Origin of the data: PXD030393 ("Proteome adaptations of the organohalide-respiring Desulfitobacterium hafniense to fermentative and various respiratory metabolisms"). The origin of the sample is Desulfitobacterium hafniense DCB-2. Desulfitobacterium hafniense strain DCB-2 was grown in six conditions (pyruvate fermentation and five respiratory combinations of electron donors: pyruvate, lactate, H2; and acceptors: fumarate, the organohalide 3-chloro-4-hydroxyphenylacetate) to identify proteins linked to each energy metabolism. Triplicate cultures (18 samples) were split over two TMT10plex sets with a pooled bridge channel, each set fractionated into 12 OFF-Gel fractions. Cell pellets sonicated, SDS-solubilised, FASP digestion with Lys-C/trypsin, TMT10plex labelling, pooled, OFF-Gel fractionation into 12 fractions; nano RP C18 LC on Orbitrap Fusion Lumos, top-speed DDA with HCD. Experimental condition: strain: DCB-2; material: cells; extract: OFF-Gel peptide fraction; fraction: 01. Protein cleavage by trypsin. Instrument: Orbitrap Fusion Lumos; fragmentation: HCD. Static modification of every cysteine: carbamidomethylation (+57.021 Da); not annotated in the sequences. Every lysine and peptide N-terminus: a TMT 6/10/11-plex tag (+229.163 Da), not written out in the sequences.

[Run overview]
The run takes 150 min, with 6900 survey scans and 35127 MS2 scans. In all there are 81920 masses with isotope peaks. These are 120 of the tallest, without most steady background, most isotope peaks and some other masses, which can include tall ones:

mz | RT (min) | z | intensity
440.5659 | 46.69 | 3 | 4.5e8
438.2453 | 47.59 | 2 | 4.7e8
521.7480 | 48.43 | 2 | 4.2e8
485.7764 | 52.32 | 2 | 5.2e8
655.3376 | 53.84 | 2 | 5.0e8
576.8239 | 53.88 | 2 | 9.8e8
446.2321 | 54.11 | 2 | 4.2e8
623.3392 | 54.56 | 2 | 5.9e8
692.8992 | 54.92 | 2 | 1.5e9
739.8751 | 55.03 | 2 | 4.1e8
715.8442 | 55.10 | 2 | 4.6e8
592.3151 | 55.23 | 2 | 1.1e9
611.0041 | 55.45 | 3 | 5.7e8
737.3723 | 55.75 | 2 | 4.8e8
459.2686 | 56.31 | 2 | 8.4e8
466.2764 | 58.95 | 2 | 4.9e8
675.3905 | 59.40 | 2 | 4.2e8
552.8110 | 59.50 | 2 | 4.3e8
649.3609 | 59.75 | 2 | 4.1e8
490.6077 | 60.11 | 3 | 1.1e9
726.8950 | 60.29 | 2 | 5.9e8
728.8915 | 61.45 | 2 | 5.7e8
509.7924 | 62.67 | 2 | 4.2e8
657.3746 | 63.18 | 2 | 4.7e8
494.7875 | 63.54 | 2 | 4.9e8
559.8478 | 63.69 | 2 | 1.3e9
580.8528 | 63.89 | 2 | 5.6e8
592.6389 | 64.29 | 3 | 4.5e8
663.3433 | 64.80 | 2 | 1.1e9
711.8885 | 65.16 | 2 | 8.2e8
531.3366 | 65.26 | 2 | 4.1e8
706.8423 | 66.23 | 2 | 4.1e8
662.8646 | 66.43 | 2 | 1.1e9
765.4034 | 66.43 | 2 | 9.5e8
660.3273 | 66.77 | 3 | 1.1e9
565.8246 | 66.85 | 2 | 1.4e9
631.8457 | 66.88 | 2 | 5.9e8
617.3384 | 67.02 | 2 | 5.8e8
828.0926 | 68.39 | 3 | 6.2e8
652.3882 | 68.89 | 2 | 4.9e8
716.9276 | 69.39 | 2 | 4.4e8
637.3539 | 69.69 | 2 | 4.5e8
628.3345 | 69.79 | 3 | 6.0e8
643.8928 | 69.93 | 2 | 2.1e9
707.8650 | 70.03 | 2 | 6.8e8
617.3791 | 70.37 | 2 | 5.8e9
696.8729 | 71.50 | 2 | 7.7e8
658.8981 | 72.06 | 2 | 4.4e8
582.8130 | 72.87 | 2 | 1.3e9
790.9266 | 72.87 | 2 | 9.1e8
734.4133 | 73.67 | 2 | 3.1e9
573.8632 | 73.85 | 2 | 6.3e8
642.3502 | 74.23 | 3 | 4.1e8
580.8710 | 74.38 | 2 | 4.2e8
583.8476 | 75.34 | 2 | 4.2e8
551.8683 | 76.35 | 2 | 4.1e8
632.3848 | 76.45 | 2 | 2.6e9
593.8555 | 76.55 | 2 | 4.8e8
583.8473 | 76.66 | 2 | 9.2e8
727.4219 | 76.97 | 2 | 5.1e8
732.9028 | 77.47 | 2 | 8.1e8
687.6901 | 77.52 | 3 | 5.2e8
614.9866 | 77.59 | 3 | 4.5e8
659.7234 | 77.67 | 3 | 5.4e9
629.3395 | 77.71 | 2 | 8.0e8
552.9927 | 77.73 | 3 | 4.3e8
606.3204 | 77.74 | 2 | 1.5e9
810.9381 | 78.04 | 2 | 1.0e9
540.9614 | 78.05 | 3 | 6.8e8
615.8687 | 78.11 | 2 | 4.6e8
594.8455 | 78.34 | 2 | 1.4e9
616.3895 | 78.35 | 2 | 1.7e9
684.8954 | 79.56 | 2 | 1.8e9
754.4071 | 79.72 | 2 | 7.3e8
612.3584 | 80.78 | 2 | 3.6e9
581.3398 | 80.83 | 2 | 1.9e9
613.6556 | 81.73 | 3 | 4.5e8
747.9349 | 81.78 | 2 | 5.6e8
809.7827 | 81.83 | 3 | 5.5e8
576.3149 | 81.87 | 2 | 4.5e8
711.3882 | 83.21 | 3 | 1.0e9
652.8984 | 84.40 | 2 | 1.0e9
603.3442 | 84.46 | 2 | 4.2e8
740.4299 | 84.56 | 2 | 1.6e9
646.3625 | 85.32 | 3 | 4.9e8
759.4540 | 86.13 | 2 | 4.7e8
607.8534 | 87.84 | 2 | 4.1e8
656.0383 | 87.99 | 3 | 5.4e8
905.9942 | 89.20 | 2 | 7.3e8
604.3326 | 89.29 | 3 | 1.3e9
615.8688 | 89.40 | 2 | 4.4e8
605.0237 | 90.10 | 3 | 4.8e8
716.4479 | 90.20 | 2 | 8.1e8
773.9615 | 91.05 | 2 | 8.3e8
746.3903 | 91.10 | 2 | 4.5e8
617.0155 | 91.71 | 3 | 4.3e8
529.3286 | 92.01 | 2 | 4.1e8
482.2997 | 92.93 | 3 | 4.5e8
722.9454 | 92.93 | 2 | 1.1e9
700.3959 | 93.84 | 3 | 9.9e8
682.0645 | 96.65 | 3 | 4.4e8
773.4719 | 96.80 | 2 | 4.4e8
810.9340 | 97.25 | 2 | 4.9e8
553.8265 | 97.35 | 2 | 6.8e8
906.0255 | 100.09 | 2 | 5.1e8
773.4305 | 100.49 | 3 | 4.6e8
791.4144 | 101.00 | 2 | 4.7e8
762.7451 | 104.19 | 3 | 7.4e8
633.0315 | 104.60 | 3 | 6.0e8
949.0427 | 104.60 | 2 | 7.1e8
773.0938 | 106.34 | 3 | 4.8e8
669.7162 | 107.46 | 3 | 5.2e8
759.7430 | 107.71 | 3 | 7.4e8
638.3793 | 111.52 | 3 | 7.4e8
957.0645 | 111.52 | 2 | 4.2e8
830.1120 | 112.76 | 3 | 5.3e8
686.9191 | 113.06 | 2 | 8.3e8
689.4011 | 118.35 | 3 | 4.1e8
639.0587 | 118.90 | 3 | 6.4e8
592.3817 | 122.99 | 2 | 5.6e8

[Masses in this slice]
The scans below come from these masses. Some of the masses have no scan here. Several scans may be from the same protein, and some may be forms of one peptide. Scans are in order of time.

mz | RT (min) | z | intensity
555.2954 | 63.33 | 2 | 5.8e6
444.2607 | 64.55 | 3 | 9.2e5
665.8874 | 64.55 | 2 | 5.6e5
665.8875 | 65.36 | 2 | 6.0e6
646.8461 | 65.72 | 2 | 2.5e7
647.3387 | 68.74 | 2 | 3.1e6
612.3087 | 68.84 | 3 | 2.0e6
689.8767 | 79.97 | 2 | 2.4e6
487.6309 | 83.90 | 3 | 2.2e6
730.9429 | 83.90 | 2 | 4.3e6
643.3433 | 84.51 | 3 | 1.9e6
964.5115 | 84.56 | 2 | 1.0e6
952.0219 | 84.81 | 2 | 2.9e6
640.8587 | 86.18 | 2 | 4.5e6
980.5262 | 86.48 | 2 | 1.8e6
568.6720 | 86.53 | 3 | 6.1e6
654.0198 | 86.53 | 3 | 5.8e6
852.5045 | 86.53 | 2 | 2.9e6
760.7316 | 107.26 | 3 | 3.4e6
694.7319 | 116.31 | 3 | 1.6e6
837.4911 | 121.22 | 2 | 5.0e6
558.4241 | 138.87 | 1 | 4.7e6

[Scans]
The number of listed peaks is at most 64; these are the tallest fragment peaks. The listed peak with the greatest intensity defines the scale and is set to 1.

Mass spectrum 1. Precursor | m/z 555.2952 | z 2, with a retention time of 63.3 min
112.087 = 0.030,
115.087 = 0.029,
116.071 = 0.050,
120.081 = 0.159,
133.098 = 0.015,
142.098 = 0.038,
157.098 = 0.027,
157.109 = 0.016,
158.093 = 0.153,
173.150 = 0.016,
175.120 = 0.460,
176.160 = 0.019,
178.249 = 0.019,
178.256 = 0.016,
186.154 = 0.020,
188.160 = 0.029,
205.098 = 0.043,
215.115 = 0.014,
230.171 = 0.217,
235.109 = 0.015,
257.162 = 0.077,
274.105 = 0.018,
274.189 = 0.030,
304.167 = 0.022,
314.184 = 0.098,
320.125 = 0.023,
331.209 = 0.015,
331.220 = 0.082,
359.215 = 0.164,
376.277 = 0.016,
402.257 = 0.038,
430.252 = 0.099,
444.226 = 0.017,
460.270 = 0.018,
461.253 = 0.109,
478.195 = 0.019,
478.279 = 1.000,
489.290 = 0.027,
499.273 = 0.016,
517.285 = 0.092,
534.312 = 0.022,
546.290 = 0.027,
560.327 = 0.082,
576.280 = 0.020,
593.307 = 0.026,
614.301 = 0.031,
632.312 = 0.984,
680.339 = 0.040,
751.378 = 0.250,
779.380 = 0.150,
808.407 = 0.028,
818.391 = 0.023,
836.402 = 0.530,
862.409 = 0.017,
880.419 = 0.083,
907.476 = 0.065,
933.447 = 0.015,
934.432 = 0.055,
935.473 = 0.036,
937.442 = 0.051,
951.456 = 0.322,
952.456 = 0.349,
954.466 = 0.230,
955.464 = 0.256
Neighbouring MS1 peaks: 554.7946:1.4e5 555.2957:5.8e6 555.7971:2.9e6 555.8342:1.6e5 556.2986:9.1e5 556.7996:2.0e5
Fragment assignments:
478.279	y4
632.312	b4
836.402	b6
175.120	y1
751.378	y7
230.171	whole tag
359.215	b1
120.081	F immonium
158.093	y1-NH3
779.380	b5
461.253	y4-NH3
430.252	b2
314.184	y3-NH3
517.285	b3
331.220	a1
257.162	y2-NH3
907.476	a7
205.098	internal FG
680.339	y6
402.257	a2
935.473	b7
614.301	b4-H2O
112.087	R-NH3 immonium
274.189	y2
808.407	a6
546.290	p-H2O²⁺
489.290	a3
157.098	internal GV
593.307	y5
818.391	b6-H2O
320.125	internal DFG
304.167	internal FGV
576.280	y5-NH3
460.270	y4-H2O
274.105	internal ASD
499.273	b3-H2O
157.109	y1-H2O
331.209	y3
Putative IDs:
1) EASDFGVR, very high
Protein: Amidohydrolase (Dhaf_2941, B8FYP1)

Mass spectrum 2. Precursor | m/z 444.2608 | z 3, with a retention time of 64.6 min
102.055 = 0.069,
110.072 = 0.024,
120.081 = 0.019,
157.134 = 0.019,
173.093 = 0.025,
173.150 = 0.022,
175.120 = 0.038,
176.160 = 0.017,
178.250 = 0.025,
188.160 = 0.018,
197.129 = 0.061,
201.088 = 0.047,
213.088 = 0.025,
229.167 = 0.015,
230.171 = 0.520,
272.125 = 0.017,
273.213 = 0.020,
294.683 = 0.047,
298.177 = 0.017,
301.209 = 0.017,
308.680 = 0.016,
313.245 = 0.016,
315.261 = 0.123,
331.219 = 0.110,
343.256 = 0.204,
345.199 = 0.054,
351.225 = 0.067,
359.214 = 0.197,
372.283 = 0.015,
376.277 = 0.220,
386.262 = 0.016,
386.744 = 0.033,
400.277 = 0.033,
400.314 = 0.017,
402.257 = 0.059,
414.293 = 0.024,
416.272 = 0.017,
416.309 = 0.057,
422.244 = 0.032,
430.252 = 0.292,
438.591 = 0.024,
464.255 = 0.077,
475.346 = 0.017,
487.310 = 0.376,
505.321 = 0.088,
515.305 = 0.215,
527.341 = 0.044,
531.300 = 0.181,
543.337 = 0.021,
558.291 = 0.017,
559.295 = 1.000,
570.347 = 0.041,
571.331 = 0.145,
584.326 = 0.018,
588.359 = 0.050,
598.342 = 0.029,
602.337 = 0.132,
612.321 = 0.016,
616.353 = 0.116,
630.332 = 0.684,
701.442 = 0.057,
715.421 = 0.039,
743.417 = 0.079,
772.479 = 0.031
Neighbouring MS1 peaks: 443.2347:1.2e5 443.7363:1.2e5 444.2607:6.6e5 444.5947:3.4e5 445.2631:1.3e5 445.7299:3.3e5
Fragment assignments:
230.171	whole tag
487.310	y2-H2O
430.252	b2
376.277	y1
359.214	b1
616.353	y3-H2O
331.219	a1
505.321	y2
102.055	E immonium
402.257	a2
438.591	p-NH3³⁺
308.680	y3-H2O²⁺
Putative IDs:
1) EAGIPEEK, high
Protein: Amidohydrolase (Dhaf_2941, B8FYP1)

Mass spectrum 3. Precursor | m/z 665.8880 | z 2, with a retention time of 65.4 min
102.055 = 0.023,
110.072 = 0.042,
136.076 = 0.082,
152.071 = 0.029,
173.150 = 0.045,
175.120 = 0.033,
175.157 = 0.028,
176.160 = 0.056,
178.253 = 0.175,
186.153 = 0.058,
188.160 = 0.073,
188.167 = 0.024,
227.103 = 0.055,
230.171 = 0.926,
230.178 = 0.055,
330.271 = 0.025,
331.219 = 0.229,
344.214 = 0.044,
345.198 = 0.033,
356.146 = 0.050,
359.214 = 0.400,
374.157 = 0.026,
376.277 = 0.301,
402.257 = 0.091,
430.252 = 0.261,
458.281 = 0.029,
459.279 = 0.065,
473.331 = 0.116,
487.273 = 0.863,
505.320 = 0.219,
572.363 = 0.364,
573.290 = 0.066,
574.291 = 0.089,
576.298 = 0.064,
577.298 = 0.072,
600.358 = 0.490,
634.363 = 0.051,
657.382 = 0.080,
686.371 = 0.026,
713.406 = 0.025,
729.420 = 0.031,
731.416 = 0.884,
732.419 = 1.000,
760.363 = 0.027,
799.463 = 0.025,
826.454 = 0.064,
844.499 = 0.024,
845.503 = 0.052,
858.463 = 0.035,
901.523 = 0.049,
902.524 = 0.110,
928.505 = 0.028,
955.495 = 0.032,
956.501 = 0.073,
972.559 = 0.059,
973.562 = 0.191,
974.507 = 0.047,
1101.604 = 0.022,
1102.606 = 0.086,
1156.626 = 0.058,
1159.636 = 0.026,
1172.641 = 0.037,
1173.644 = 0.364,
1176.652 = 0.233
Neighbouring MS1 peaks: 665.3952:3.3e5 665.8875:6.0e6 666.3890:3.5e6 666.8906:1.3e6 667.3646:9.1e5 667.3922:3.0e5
The same neutral mass as scan 2, at another charge. The peaks in common include that scan's b1, b2, y1 and y2.
Fragment assignments:
230.171	whole tag
731.416	y4
487.273	b3
600.358	b4
359.214	b1
572.363	a4
376.277	y1
430.252	b2
331.219	a1
505.320	y2
402.257	a2
459.279	a3
826.454	b6
972.559	y7
227.103	internal PE
634.363	y3
356.146	internal PEE
901.523	y6
955.495	b7
713.406	y4-H2O
844.499	y5
102.055	E immonium
Putative IDs:
1) EAGIPEEK, very high
Protein: Amidohydrolase (Dhaf_2941, B8FYP1)

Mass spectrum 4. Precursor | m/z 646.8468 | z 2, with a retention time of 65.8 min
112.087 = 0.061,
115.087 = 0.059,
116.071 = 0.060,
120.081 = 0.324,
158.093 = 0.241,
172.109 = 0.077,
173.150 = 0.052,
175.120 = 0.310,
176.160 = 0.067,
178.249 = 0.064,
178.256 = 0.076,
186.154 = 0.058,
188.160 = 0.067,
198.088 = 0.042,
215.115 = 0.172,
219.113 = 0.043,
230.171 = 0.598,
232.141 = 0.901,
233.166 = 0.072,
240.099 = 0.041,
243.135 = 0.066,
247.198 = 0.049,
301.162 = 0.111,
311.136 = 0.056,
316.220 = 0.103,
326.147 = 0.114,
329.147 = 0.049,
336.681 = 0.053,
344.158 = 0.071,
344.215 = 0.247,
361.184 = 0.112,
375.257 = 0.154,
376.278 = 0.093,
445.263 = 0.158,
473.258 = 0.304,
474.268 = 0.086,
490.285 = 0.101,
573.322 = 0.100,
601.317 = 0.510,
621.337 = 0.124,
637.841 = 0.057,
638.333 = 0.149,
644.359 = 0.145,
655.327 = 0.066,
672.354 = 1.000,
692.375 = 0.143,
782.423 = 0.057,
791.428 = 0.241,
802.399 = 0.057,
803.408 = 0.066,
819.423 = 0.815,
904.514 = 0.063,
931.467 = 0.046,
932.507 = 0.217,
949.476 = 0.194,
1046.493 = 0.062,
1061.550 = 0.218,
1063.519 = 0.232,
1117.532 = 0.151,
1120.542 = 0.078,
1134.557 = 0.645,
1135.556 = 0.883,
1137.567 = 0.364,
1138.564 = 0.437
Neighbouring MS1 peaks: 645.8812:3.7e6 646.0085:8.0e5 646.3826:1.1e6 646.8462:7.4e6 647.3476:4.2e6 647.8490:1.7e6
Fragment assignments:
672.354	b4
232.141	y2
819.423	b5
230.171	whole tag
601.317	b3
120.081	F immonium
175.120	y1
473.258	b2
344.215	b1
158.093	y1-NH3
791.428	a5
1061.550	b7
932.507	b6
949.476	y8
215.115	y2-NH3
445.263	a2
638.333	p-NH3²⁺
644.359	a4
692.375	y6
621.337	y5
361.184	y3
316.220	a1
573.322	a3
474.268	y4
344.158	y3-NH3
243.135	internal IE
655.327	b4-NH3
803.408	y7-NH3
904.514	a6
112.087	R-NH3 immonium
637.841	p-H2O²⁺
802.399	b5-NH3
311.136	internal EQA-H2O
329.147	internal EQA
931.467	y8-H2O
219.113	internal AF
Putative IDs:
1) NEQAFIEGR, very high
Protein: Transcription elongation factor GreA (greA, B8FZE7)

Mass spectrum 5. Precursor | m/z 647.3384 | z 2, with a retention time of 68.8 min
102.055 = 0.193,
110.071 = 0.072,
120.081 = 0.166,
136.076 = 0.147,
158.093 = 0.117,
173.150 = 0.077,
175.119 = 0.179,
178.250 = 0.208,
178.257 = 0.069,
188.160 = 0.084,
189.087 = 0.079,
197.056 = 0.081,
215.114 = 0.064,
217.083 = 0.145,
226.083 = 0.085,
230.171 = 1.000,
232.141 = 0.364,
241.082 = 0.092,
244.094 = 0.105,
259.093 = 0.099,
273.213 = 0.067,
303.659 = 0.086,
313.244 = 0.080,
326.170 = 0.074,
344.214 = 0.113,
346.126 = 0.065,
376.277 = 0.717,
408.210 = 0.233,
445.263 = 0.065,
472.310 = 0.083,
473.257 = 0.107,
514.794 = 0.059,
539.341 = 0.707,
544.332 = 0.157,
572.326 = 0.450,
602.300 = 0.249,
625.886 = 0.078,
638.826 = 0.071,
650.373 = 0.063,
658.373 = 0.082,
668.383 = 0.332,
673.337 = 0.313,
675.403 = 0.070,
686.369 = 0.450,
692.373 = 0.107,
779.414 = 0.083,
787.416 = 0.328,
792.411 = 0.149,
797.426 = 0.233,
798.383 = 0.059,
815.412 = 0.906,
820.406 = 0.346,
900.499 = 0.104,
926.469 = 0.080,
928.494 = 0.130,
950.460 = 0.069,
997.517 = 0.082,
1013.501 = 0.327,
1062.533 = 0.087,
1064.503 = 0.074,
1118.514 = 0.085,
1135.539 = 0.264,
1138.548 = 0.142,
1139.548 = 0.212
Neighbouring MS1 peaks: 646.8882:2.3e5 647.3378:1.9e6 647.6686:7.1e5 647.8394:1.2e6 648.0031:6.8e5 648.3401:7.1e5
Against scan 4, the neutral mass is about 0.98 Da heavier. The peaks in common include scan 4's b1, b2, y1, y2 and y6. Shifted by that mass: that scan's b3 to 602.300, b4 to 673.337, b5 to 820.406, b7 to 1062.533, y8 to 950.460.
Fragment assignments:
230.171	whole tag
232.141	y2
820.406	b5
673.337	b4
602.300	b3
102.055	E immonium
175.119	y1
120.081	F immonium
792.411	a5
158.093	y1-NH3
344.214	b1
692.373	y6
473.257	b2
1062.533	b7
638.826	p-NH3²⁺
950.460	y8
445.263	a2
215.114	y2-NH3
Putative IDs:
1) NEQ[+0.9840]AFIEGR, very high
Protein: Transcription elongation factor GreA (greA, B8FZE7)

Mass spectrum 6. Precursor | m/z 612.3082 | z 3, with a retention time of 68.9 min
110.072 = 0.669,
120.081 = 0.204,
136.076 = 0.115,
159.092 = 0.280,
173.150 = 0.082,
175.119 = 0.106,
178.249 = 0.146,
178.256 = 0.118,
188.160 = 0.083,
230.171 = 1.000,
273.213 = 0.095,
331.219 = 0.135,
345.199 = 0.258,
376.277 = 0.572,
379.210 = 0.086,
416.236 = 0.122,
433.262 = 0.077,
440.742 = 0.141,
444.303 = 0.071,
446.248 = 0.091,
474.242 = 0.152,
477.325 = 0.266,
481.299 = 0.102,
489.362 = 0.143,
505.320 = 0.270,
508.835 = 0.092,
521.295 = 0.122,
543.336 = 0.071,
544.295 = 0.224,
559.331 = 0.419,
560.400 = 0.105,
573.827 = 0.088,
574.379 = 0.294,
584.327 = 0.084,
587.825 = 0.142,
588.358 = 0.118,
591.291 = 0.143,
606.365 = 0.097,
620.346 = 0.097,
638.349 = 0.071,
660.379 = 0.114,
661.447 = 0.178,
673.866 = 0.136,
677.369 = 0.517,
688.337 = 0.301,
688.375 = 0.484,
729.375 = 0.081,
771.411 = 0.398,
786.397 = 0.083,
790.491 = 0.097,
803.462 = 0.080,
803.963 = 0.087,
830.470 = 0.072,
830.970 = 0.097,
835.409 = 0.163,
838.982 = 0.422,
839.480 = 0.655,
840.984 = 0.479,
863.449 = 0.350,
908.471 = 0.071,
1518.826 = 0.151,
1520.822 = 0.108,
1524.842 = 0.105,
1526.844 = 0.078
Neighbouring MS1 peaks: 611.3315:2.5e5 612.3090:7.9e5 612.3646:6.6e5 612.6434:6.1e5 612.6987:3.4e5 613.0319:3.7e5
Fragment assignments:
230.171	whole tag
110.072	H immonium
376.277	y1
677.369	y4
688.375	b4
559.331	b3
771.411	b5-CH4SO
863.449	y5
159.092	W immonium
505.320	y2
835.409	b5
331.219	b1
660.379	a4
620.346	y3
444.303	b2
908.471	b6-CH4SO
Putative IDs:
1) TIDEM[+15.9949]HWGDEK, very high
Protein: Metallo-beta-lactamase domain-containing protein (Dhaf_0783, B8FWW1)

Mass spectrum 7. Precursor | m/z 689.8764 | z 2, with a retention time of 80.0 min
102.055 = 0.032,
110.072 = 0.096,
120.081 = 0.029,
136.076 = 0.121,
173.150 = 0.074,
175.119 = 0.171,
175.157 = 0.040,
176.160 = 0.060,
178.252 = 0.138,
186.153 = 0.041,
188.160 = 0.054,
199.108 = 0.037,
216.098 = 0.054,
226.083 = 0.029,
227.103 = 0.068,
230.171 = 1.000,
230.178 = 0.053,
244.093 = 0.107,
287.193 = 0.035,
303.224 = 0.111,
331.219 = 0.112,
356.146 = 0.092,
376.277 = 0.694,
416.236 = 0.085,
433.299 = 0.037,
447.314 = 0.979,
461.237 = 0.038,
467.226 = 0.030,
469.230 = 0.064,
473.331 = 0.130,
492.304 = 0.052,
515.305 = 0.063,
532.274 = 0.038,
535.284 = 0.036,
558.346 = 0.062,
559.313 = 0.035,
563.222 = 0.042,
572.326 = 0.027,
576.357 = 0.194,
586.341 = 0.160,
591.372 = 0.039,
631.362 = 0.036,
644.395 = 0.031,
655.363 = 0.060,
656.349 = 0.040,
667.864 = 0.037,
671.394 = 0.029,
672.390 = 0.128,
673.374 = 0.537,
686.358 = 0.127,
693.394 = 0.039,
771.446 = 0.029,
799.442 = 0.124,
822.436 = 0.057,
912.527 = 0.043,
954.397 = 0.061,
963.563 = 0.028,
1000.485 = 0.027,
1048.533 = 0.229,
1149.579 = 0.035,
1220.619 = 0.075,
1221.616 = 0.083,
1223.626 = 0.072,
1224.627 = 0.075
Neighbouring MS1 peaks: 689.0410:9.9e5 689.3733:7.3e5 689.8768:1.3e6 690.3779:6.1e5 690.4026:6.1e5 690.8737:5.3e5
Fragment assignments:
230.171	whole tag
1048.533	y8
175.119	y1
686.358	b4
799.442	b5
136.076	Y immonium
331.219	b1
303.224	a1
822.436	y6
912.527	b6
693.394	y5
102.055	E immonium
467.226	y3
771.446	a5
Putative IDs:
1) TPEELIYER, very high
Protein: D-isomer specific 2-hydroxyacid dehydrogenase NAD-binding (Dhaf_2079, B8FRX8)

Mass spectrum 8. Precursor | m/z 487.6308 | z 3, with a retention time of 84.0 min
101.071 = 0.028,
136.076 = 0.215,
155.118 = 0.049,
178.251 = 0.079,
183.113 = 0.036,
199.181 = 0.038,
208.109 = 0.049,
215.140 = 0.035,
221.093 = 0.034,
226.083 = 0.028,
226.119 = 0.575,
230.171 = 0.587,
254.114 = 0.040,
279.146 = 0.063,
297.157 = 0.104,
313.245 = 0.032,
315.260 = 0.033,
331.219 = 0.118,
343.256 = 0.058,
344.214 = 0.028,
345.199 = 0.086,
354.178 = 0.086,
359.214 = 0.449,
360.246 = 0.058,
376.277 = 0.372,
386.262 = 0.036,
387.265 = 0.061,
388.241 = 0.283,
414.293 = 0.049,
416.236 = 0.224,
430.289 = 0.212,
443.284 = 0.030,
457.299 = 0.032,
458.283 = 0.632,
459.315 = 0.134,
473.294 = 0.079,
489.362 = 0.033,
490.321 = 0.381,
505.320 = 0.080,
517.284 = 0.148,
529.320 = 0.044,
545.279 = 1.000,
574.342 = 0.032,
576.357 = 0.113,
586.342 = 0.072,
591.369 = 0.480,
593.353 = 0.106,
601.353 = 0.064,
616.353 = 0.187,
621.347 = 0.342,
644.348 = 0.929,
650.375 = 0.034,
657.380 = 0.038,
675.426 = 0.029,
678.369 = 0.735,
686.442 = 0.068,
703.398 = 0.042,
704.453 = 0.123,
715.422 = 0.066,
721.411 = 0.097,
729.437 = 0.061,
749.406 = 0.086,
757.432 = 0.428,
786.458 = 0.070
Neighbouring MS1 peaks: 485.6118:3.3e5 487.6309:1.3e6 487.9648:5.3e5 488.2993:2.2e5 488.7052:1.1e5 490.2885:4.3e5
Fragment assignments:
545.279	b3
644.348	b4
230.171	whole tag
591.369	y3
757.432	b5
490.321	y2
376.277	y1
388.241	a2
416.236	b2
616.353	a4
517.284	a3
704.453	y4
345.199	b1
473.294	y2-NH3
686.442	y4-H2O
729.437	a5
215.140	internal LT
574.342	y3-NH3
344.214	y4-NH3²⁺
Putative IDs:
1) DAEVLLTNK, very high
Protein: D-isomer specific 2-hydroxyacid dehydrogenase NAD-binding (Dhaf_2079, B8FRX8)

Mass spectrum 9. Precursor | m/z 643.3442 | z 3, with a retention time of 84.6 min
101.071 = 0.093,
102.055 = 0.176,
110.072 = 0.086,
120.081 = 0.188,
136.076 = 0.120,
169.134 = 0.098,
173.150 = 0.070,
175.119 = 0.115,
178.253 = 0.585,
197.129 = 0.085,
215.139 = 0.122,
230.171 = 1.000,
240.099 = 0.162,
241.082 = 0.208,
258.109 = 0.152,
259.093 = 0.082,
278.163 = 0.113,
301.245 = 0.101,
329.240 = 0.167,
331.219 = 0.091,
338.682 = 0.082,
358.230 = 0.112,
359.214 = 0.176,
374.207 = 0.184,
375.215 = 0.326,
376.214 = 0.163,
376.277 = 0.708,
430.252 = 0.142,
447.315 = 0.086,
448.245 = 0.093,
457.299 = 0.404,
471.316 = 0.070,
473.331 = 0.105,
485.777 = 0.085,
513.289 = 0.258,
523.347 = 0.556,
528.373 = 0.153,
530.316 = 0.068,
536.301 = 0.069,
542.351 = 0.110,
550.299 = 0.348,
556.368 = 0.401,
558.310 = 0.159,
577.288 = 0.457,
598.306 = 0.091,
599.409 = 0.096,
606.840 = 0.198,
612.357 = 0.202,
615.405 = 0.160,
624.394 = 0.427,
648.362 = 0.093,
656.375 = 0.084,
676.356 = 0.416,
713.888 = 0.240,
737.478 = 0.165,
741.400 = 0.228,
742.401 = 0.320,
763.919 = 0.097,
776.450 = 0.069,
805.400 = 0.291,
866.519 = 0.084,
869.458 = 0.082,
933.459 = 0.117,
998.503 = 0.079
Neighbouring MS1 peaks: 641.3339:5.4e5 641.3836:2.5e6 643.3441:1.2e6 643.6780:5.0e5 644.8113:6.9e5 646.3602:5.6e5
Fragment assignments:
230.171	whole tag
376.277	y1
523.347	y2
577.288	b3
624.394	y3
676.356	b4
805.400	b5
513.289	b3-CH4SO
741.400	b5-CH4SO
612.357	b4-CH4SO
120.081	F immonium
102.055	E immonium
737.478	y4
933.459	b6
648.362	a4
448.245	b2
101.071	Q immonium
866.519	y5
869.458	b6-CH4SO
998.503	b7-CH4SO
Putative IDs:
1) M[+15.9949]AEVEQEELTFK, very high
Protein: Permease (Dhaf_1223, B8G165)

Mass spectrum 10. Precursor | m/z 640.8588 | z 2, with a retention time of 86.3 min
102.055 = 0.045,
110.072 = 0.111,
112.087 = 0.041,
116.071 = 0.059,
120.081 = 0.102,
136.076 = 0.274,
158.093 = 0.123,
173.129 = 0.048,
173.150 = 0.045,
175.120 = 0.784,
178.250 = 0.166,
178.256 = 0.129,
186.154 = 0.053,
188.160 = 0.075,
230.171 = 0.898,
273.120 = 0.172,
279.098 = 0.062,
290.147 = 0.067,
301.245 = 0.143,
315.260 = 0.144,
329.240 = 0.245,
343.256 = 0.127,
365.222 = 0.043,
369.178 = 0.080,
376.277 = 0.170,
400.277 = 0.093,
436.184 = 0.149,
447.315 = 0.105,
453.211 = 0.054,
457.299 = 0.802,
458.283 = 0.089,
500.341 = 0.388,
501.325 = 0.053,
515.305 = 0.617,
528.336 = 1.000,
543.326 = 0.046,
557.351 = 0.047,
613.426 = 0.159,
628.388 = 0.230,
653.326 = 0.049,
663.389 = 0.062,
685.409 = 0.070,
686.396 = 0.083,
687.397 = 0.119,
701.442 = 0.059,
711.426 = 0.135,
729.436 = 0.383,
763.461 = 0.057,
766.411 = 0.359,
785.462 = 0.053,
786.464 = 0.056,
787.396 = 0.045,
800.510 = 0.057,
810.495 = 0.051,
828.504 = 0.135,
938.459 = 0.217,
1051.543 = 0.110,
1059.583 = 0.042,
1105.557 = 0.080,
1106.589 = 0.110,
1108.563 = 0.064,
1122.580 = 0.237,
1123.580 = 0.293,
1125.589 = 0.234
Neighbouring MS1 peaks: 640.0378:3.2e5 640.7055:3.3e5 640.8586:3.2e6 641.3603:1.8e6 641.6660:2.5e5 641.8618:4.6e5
Fragment assignments:
230.171	whole tag
175.120	y1
515.305	b3
729.436	b5
766.411	y6
136.076	Y immonium
628.388	b4
938.459	y8
273.120	y2-NH3
436.184	y3-NH3
315.260	a1
828.504	b6
711.426	b5-H2O
343.256	b1
158.093	y1-NH3
1106.589	b8
400.277	b2
290.147	y2
701.442	a5
800.510	a6
453.211	y3
810.495	b6-H2O
653.326	y5
112.087	R-NH3 immonium
Putative IDs:
1) LGDLTVYDR, very high
Protein: D-isomer specific 2-hydroxyacid dehydrogenase NAD-binding (Dhaf_2079, B8FRX8)

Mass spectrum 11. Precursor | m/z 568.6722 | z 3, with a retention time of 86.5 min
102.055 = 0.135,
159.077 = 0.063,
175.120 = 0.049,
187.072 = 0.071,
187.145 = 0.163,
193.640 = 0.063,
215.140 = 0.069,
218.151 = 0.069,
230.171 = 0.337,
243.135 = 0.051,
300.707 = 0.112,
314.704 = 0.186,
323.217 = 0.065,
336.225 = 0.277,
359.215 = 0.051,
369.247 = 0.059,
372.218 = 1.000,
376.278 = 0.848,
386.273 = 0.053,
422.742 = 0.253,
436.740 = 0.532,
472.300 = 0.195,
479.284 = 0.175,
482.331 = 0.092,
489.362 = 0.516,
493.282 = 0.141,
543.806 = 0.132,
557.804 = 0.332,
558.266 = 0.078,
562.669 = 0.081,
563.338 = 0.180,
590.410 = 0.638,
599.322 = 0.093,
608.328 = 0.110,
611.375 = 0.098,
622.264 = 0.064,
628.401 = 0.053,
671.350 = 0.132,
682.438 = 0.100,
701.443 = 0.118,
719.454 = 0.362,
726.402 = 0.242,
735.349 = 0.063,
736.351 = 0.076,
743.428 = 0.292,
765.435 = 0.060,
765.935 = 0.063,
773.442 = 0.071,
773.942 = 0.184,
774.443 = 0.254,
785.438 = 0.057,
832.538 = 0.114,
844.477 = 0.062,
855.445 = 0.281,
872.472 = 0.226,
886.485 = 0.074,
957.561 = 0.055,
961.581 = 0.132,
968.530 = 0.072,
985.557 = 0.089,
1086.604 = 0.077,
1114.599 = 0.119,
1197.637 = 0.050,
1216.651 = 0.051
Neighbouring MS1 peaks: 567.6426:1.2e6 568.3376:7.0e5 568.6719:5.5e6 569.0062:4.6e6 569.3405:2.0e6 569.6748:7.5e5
Fragment assignments:
372.218	b4²⁺
376.278	y1
590.410	y3
436.740	b5²⁺
489.362	y2
719.454	y4
230.171	whole tag
557.804	b7²⁺
743.428	b4
855.445	b5-NH3
726.402	b4-NH3
872.472	b5
314.704	b3²⁺
187.145	internal TL-CO
493.282	b6²⁺
102.055	E immonium
961.581	y6
1114.599	b7
701.443	y4-H2O
832.538	y5
608.328	b8²⁺
611.375	b3-NH3
599.322	b8-H2O²⁺
482.331	b2-NH3
985.557	b6
562.669	p-H2O³⁺
1086.604	a7
968.530	b6-NH3
215.140	internal TL
193.640	b1²⁺
844.477	a5
957.561	a6
386.273	b1
628.401	b3
243.135	internal LE
1197.637	b8-H2O
Putative IDs:
1) RLEDELETLK, very high
Protein: Transcription elongation factor GreA (greA, B8FZE7)

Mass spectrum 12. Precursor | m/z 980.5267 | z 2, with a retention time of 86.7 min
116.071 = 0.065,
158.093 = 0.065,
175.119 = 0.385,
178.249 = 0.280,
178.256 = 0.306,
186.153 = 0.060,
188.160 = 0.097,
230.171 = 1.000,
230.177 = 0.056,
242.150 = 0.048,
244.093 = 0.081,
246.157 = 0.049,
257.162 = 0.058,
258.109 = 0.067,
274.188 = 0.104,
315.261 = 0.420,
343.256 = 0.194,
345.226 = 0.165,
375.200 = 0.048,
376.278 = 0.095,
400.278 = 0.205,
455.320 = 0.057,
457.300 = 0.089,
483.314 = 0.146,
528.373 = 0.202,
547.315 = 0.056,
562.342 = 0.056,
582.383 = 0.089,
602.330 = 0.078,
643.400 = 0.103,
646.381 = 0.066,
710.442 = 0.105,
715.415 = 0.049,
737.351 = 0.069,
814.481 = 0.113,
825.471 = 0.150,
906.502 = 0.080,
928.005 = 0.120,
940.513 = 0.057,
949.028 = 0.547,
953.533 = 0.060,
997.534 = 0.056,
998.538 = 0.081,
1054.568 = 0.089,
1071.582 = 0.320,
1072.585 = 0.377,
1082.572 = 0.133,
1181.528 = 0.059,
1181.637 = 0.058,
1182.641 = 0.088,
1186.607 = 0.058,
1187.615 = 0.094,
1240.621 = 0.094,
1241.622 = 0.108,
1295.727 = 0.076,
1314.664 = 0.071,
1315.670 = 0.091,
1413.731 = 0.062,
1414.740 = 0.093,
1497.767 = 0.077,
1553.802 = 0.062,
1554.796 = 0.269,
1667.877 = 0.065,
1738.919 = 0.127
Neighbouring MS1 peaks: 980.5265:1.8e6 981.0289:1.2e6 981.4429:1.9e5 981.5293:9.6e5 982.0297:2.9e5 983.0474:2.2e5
Fragment assignments:
230.171	whole tag
315.261	a1
175.119	y1
1072.585	y9 13C
1071.582	y9
400.278	b2
343.256	b1
345.226	y3
825.471	b6-CH4SO
483.314	b3-CH4SO
1082.572	b8-CH4SO
814.481	y7
710.442	b5-CH4SO
274.188	y2
1414.740	y12 13C
1315.670	y11 13C
582.383	b4-CH4SO
602.330	y5
1314.664	y11
646.381	b4
158.093	y1-NH3
1553.802	y14-CH4SO
1413.731	y12
953.533	b7-CH4SO
257.162	y2-NH3
1181.637	b9-CH4SO
1186.607	y10
547.315	b3
715.415	y6
Putative IDs:
1) IGM[+15.9949]VQDQEVLQEAVR, very high
Protein: Aminotransferase class I and II (Dhaf_3098, B8G060)

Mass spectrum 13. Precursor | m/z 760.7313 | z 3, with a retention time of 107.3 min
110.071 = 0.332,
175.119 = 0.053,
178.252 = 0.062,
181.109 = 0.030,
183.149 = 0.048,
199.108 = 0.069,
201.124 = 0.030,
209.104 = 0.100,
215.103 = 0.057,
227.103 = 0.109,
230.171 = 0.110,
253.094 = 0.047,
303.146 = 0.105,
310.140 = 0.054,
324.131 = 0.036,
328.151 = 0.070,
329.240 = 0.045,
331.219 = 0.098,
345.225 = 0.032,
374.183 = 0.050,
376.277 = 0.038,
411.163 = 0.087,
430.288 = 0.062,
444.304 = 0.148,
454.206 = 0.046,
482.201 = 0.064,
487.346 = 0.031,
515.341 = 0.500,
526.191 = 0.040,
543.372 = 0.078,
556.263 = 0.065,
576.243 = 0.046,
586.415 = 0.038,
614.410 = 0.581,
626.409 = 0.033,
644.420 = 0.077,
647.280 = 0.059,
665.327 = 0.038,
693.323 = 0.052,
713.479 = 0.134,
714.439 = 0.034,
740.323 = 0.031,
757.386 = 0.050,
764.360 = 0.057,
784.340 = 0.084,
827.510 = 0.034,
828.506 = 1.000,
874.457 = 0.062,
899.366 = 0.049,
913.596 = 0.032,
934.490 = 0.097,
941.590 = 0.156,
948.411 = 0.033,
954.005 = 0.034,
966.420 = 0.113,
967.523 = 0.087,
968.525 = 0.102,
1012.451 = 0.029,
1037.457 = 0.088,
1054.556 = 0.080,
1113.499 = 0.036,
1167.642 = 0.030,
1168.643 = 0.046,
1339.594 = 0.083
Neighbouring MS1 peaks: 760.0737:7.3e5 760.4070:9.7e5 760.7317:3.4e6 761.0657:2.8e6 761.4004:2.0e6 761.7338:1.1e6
Fragment assignments:
828.506	b6
614.410	b4
515.341	b3
110.071	H immonium
941.590	b7
444.304	b2
713.479	b5
230.171	whole tag
227.103	internal PE
303.146	y2
209.104	internal HA
331.219	b1
411.163	internal DHAS
784.340	y7
1339.594	y12
328.151	internal PET
199.108	internal PE-CO
556.263	internal PETLD
647.280	y6
215.103	internal VD
310.140	internal PET-H2O
693.323	internal PETLDH
374.183	y3
899.366	y8
253.094	internal DH
576.243	y5
586.415	a4
1113.499	y10
324.131	internal DHA
954.005	b16²⁺
913.596	a7
487.346	a3
181.109	internal HA-CO
1012.451	y9
Putative IDs:
1) TLAVVDIPETLDHASDAHF, very high
Protein: Transcriptional regulator, XRE family (Dhaf_1442, B8FNX1)

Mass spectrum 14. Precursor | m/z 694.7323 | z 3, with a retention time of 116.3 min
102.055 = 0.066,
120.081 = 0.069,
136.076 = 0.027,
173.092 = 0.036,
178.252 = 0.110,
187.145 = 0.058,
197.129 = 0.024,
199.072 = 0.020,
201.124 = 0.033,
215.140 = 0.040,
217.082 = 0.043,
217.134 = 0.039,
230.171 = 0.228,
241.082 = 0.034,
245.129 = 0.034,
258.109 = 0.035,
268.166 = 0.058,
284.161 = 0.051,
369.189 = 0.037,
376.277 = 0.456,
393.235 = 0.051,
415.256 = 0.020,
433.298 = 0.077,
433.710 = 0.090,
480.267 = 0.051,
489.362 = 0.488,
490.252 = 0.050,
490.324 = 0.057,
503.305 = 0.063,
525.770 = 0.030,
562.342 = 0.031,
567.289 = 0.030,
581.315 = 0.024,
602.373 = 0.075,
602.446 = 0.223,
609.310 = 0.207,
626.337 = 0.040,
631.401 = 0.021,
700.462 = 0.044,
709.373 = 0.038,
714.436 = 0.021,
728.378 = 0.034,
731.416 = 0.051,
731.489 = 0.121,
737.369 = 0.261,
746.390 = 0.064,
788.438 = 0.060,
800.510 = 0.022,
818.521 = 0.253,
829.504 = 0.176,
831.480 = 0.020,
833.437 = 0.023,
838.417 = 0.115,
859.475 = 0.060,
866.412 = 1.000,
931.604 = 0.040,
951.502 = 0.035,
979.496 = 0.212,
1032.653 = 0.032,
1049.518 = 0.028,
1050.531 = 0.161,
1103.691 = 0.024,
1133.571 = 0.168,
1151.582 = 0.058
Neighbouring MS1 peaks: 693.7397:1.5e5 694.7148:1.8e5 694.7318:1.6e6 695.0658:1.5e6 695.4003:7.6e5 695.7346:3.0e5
Fragment assignments:
866.412	b5
489.362	y2
376.277	y1
737.369	b4
818.521	y5
230.171	whole tag
602.446	y3
979.496	b6
609.310	b3
1133.571	b8-H2O
1050.531	b7
731.489	y4
838.417	a5
102.055	E immonium
187.145	internal TL-CO
1151.582	b8
480.267	b2
393.235	b1
217.082	internal SE
931.604	y6
215.140	internal TL
709.373	a4
173.092	internal AT
258.109	internal EQ
951.502	a6
201.124	internal LS
1032.653	y7
136.076	Y immonium
197.129	internal TL-H2O
581.315	a3
1103.691	y8
800.510	y5-H2O
199.072	internal SE-H2O
Putative IDs:
1) YSEQEIATLSEILK, very high
Protein: Amidohydrolase (Dhaf_2941, B8FYP1)

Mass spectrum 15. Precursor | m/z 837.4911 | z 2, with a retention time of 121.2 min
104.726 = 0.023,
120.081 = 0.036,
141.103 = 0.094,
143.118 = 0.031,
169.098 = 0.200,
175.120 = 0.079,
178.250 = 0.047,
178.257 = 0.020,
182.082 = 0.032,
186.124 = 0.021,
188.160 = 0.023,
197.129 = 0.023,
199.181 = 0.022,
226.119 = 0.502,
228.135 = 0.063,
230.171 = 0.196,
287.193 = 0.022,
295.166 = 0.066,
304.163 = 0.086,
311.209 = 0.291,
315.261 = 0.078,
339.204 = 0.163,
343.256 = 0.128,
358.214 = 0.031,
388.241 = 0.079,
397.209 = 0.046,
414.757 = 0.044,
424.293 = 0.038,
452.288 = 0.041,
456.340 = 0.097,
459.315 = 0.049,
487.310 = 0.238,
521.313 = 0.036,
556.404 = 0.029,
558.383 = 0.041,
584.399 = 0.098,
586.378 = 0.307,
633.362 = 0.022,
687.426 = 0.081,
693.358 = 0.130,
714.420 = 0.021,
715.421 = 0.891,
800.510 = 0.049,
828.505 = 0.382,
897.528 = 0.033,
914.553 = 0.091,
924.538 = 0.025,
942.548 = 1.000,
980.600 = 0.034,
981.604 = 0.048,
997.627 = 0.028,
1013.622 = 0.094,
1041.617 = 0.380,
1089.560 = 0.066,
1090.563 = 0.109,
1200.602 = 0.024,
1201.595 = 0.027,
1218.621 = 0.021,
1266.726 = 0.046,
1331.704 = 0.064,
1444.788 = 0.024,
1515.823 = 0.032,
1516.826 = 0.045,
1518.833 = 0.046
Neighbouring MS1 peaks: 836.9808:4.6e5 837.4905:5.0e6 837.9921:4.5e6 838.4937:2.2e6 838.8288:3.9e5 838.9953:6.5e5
Fragment assignments:
942.548	b7
715.421	b5
226.119	internal PAG
828.505	b6
1041.617	b8
586.378	b4
487.310	b3
169.098	internal PA
230.171	whole tag
339.204	internal PAGI
141.103	internal PA-CO
1013.622	a8
914.553	a7
687.426	a5
388.241	b2
295.166	y2
228.135	internal IN
459.315	a3
800.510	a6
1266.726	b11
452.288	internal PAGIL
558.383	a4
182.082	y1
924.538	b7-H2O
197.129	internal VP
633.362	y6
287.193	b1
Putative IDs:
1) GTVVEINVPAGILY, very high
Protein: Transcription elongation factor GreA (greA, B8FZE7)

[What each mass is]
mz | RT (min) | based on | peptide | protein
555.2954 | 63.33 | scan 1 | EASDFGVR | Amidohydrolase (B8FYP1)
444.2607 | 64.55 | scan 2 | EAGIPEEK | Amidohydrolase (B8FYP1)
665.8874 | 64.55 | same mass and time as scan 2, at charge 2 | EAGIPEEK | Amidohydrolase (B8FYP1)
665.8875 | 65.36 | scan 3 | EAGIPEEK | Amidohydrolase (B8FYP1)
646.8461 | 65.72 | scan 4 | NEQAFIEGR | greA
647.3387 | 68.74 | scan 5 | NEQ[+0.9840]AFIEGR | greA
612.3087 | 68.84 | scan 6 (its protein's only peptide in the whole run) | TIDEM[+15.9949]HWGDEK | Metallo-beta-lactamase domain-containing protein (B8FWW1) (rests on one peptide)
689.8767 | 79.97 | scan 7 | TPEELIYER | D-isomer specific 2-hydroxyacid dehydrogenase NAD-binding (B8FRX8)
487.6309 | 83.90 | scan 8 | DAEVLLTNK | D-isomer specific 2-hydroxyacid dehydrogenase NAD-binding (B8FRX8)
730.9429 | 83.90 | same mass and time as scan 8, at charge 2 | DAEVLLTNK | D-isomer specific 2-hydroxyacid dehydrogenase NAD-binding (B8FRX8)
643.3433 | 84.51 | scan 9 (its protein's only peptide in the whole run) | M[+15.9949]AEVEQEELTFK | Permease (B8G165) (rests on one peptide)
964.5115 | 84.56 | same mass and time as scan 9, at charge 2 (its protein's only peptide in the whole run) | M[+15.9949]AEVEQEELTFK | Permease (B8G165) (rests on one peptide)
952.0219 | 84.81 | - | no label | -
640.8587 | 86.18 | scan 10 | LGDLTVYDR | D-isomer specific 2-hydroxyacid dehydrogenase NAD-binding (B8FRX8)
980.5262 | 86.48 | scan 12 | IGM[+15.9949]VQDQEVLQEAVR | Aminotransferase class I and II (B8G060)
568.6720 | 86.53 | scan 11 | RLEDELETLK | greA
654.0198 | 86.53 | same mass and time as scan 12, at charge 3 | IGM[+15.9949]VQDQEVLQEAVR | Aminotransferase class I and II (B8G060)
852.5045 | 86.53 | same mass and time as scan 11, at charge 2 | RLEDELETLK | greA
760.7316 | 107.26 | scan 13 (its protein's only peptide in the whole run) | TLAVVDIPETLDHASDAHF | Transcriptional regulator, XRE family (B8FNX1) (rests on one peptide)
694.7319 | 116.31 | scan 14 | YSEQEIATLSEILK | Amidohydrolase (B8FYP1)
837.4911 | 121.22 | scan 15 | GTVVEINVPAGILY | greA
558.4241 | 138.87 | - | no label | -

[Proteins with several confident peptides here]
- Scans 1, 2, 3 and 14: 3 peptides of Amidohydrolase (Dhaf_2941, B8FYP1). These scans cover residues 293-306, 314-321 and 348-355 of its 390 residues.
- Scans 4, 5, 11 and 15: 3 peptides of Transcription elongation factor GreA (greA, B8FZE7). These scans cover residues 15-24, 55-63 and 136-149 of its 156 residues.
- Scans 7, 8 and 10: 3 peptides of D-isomer specific 2-hydroxyacid dehydrogenase NAD-binding (Dhaf_2079, B8FRX8). These scans cover residues 24-41 and 44-52 of its 319 residues.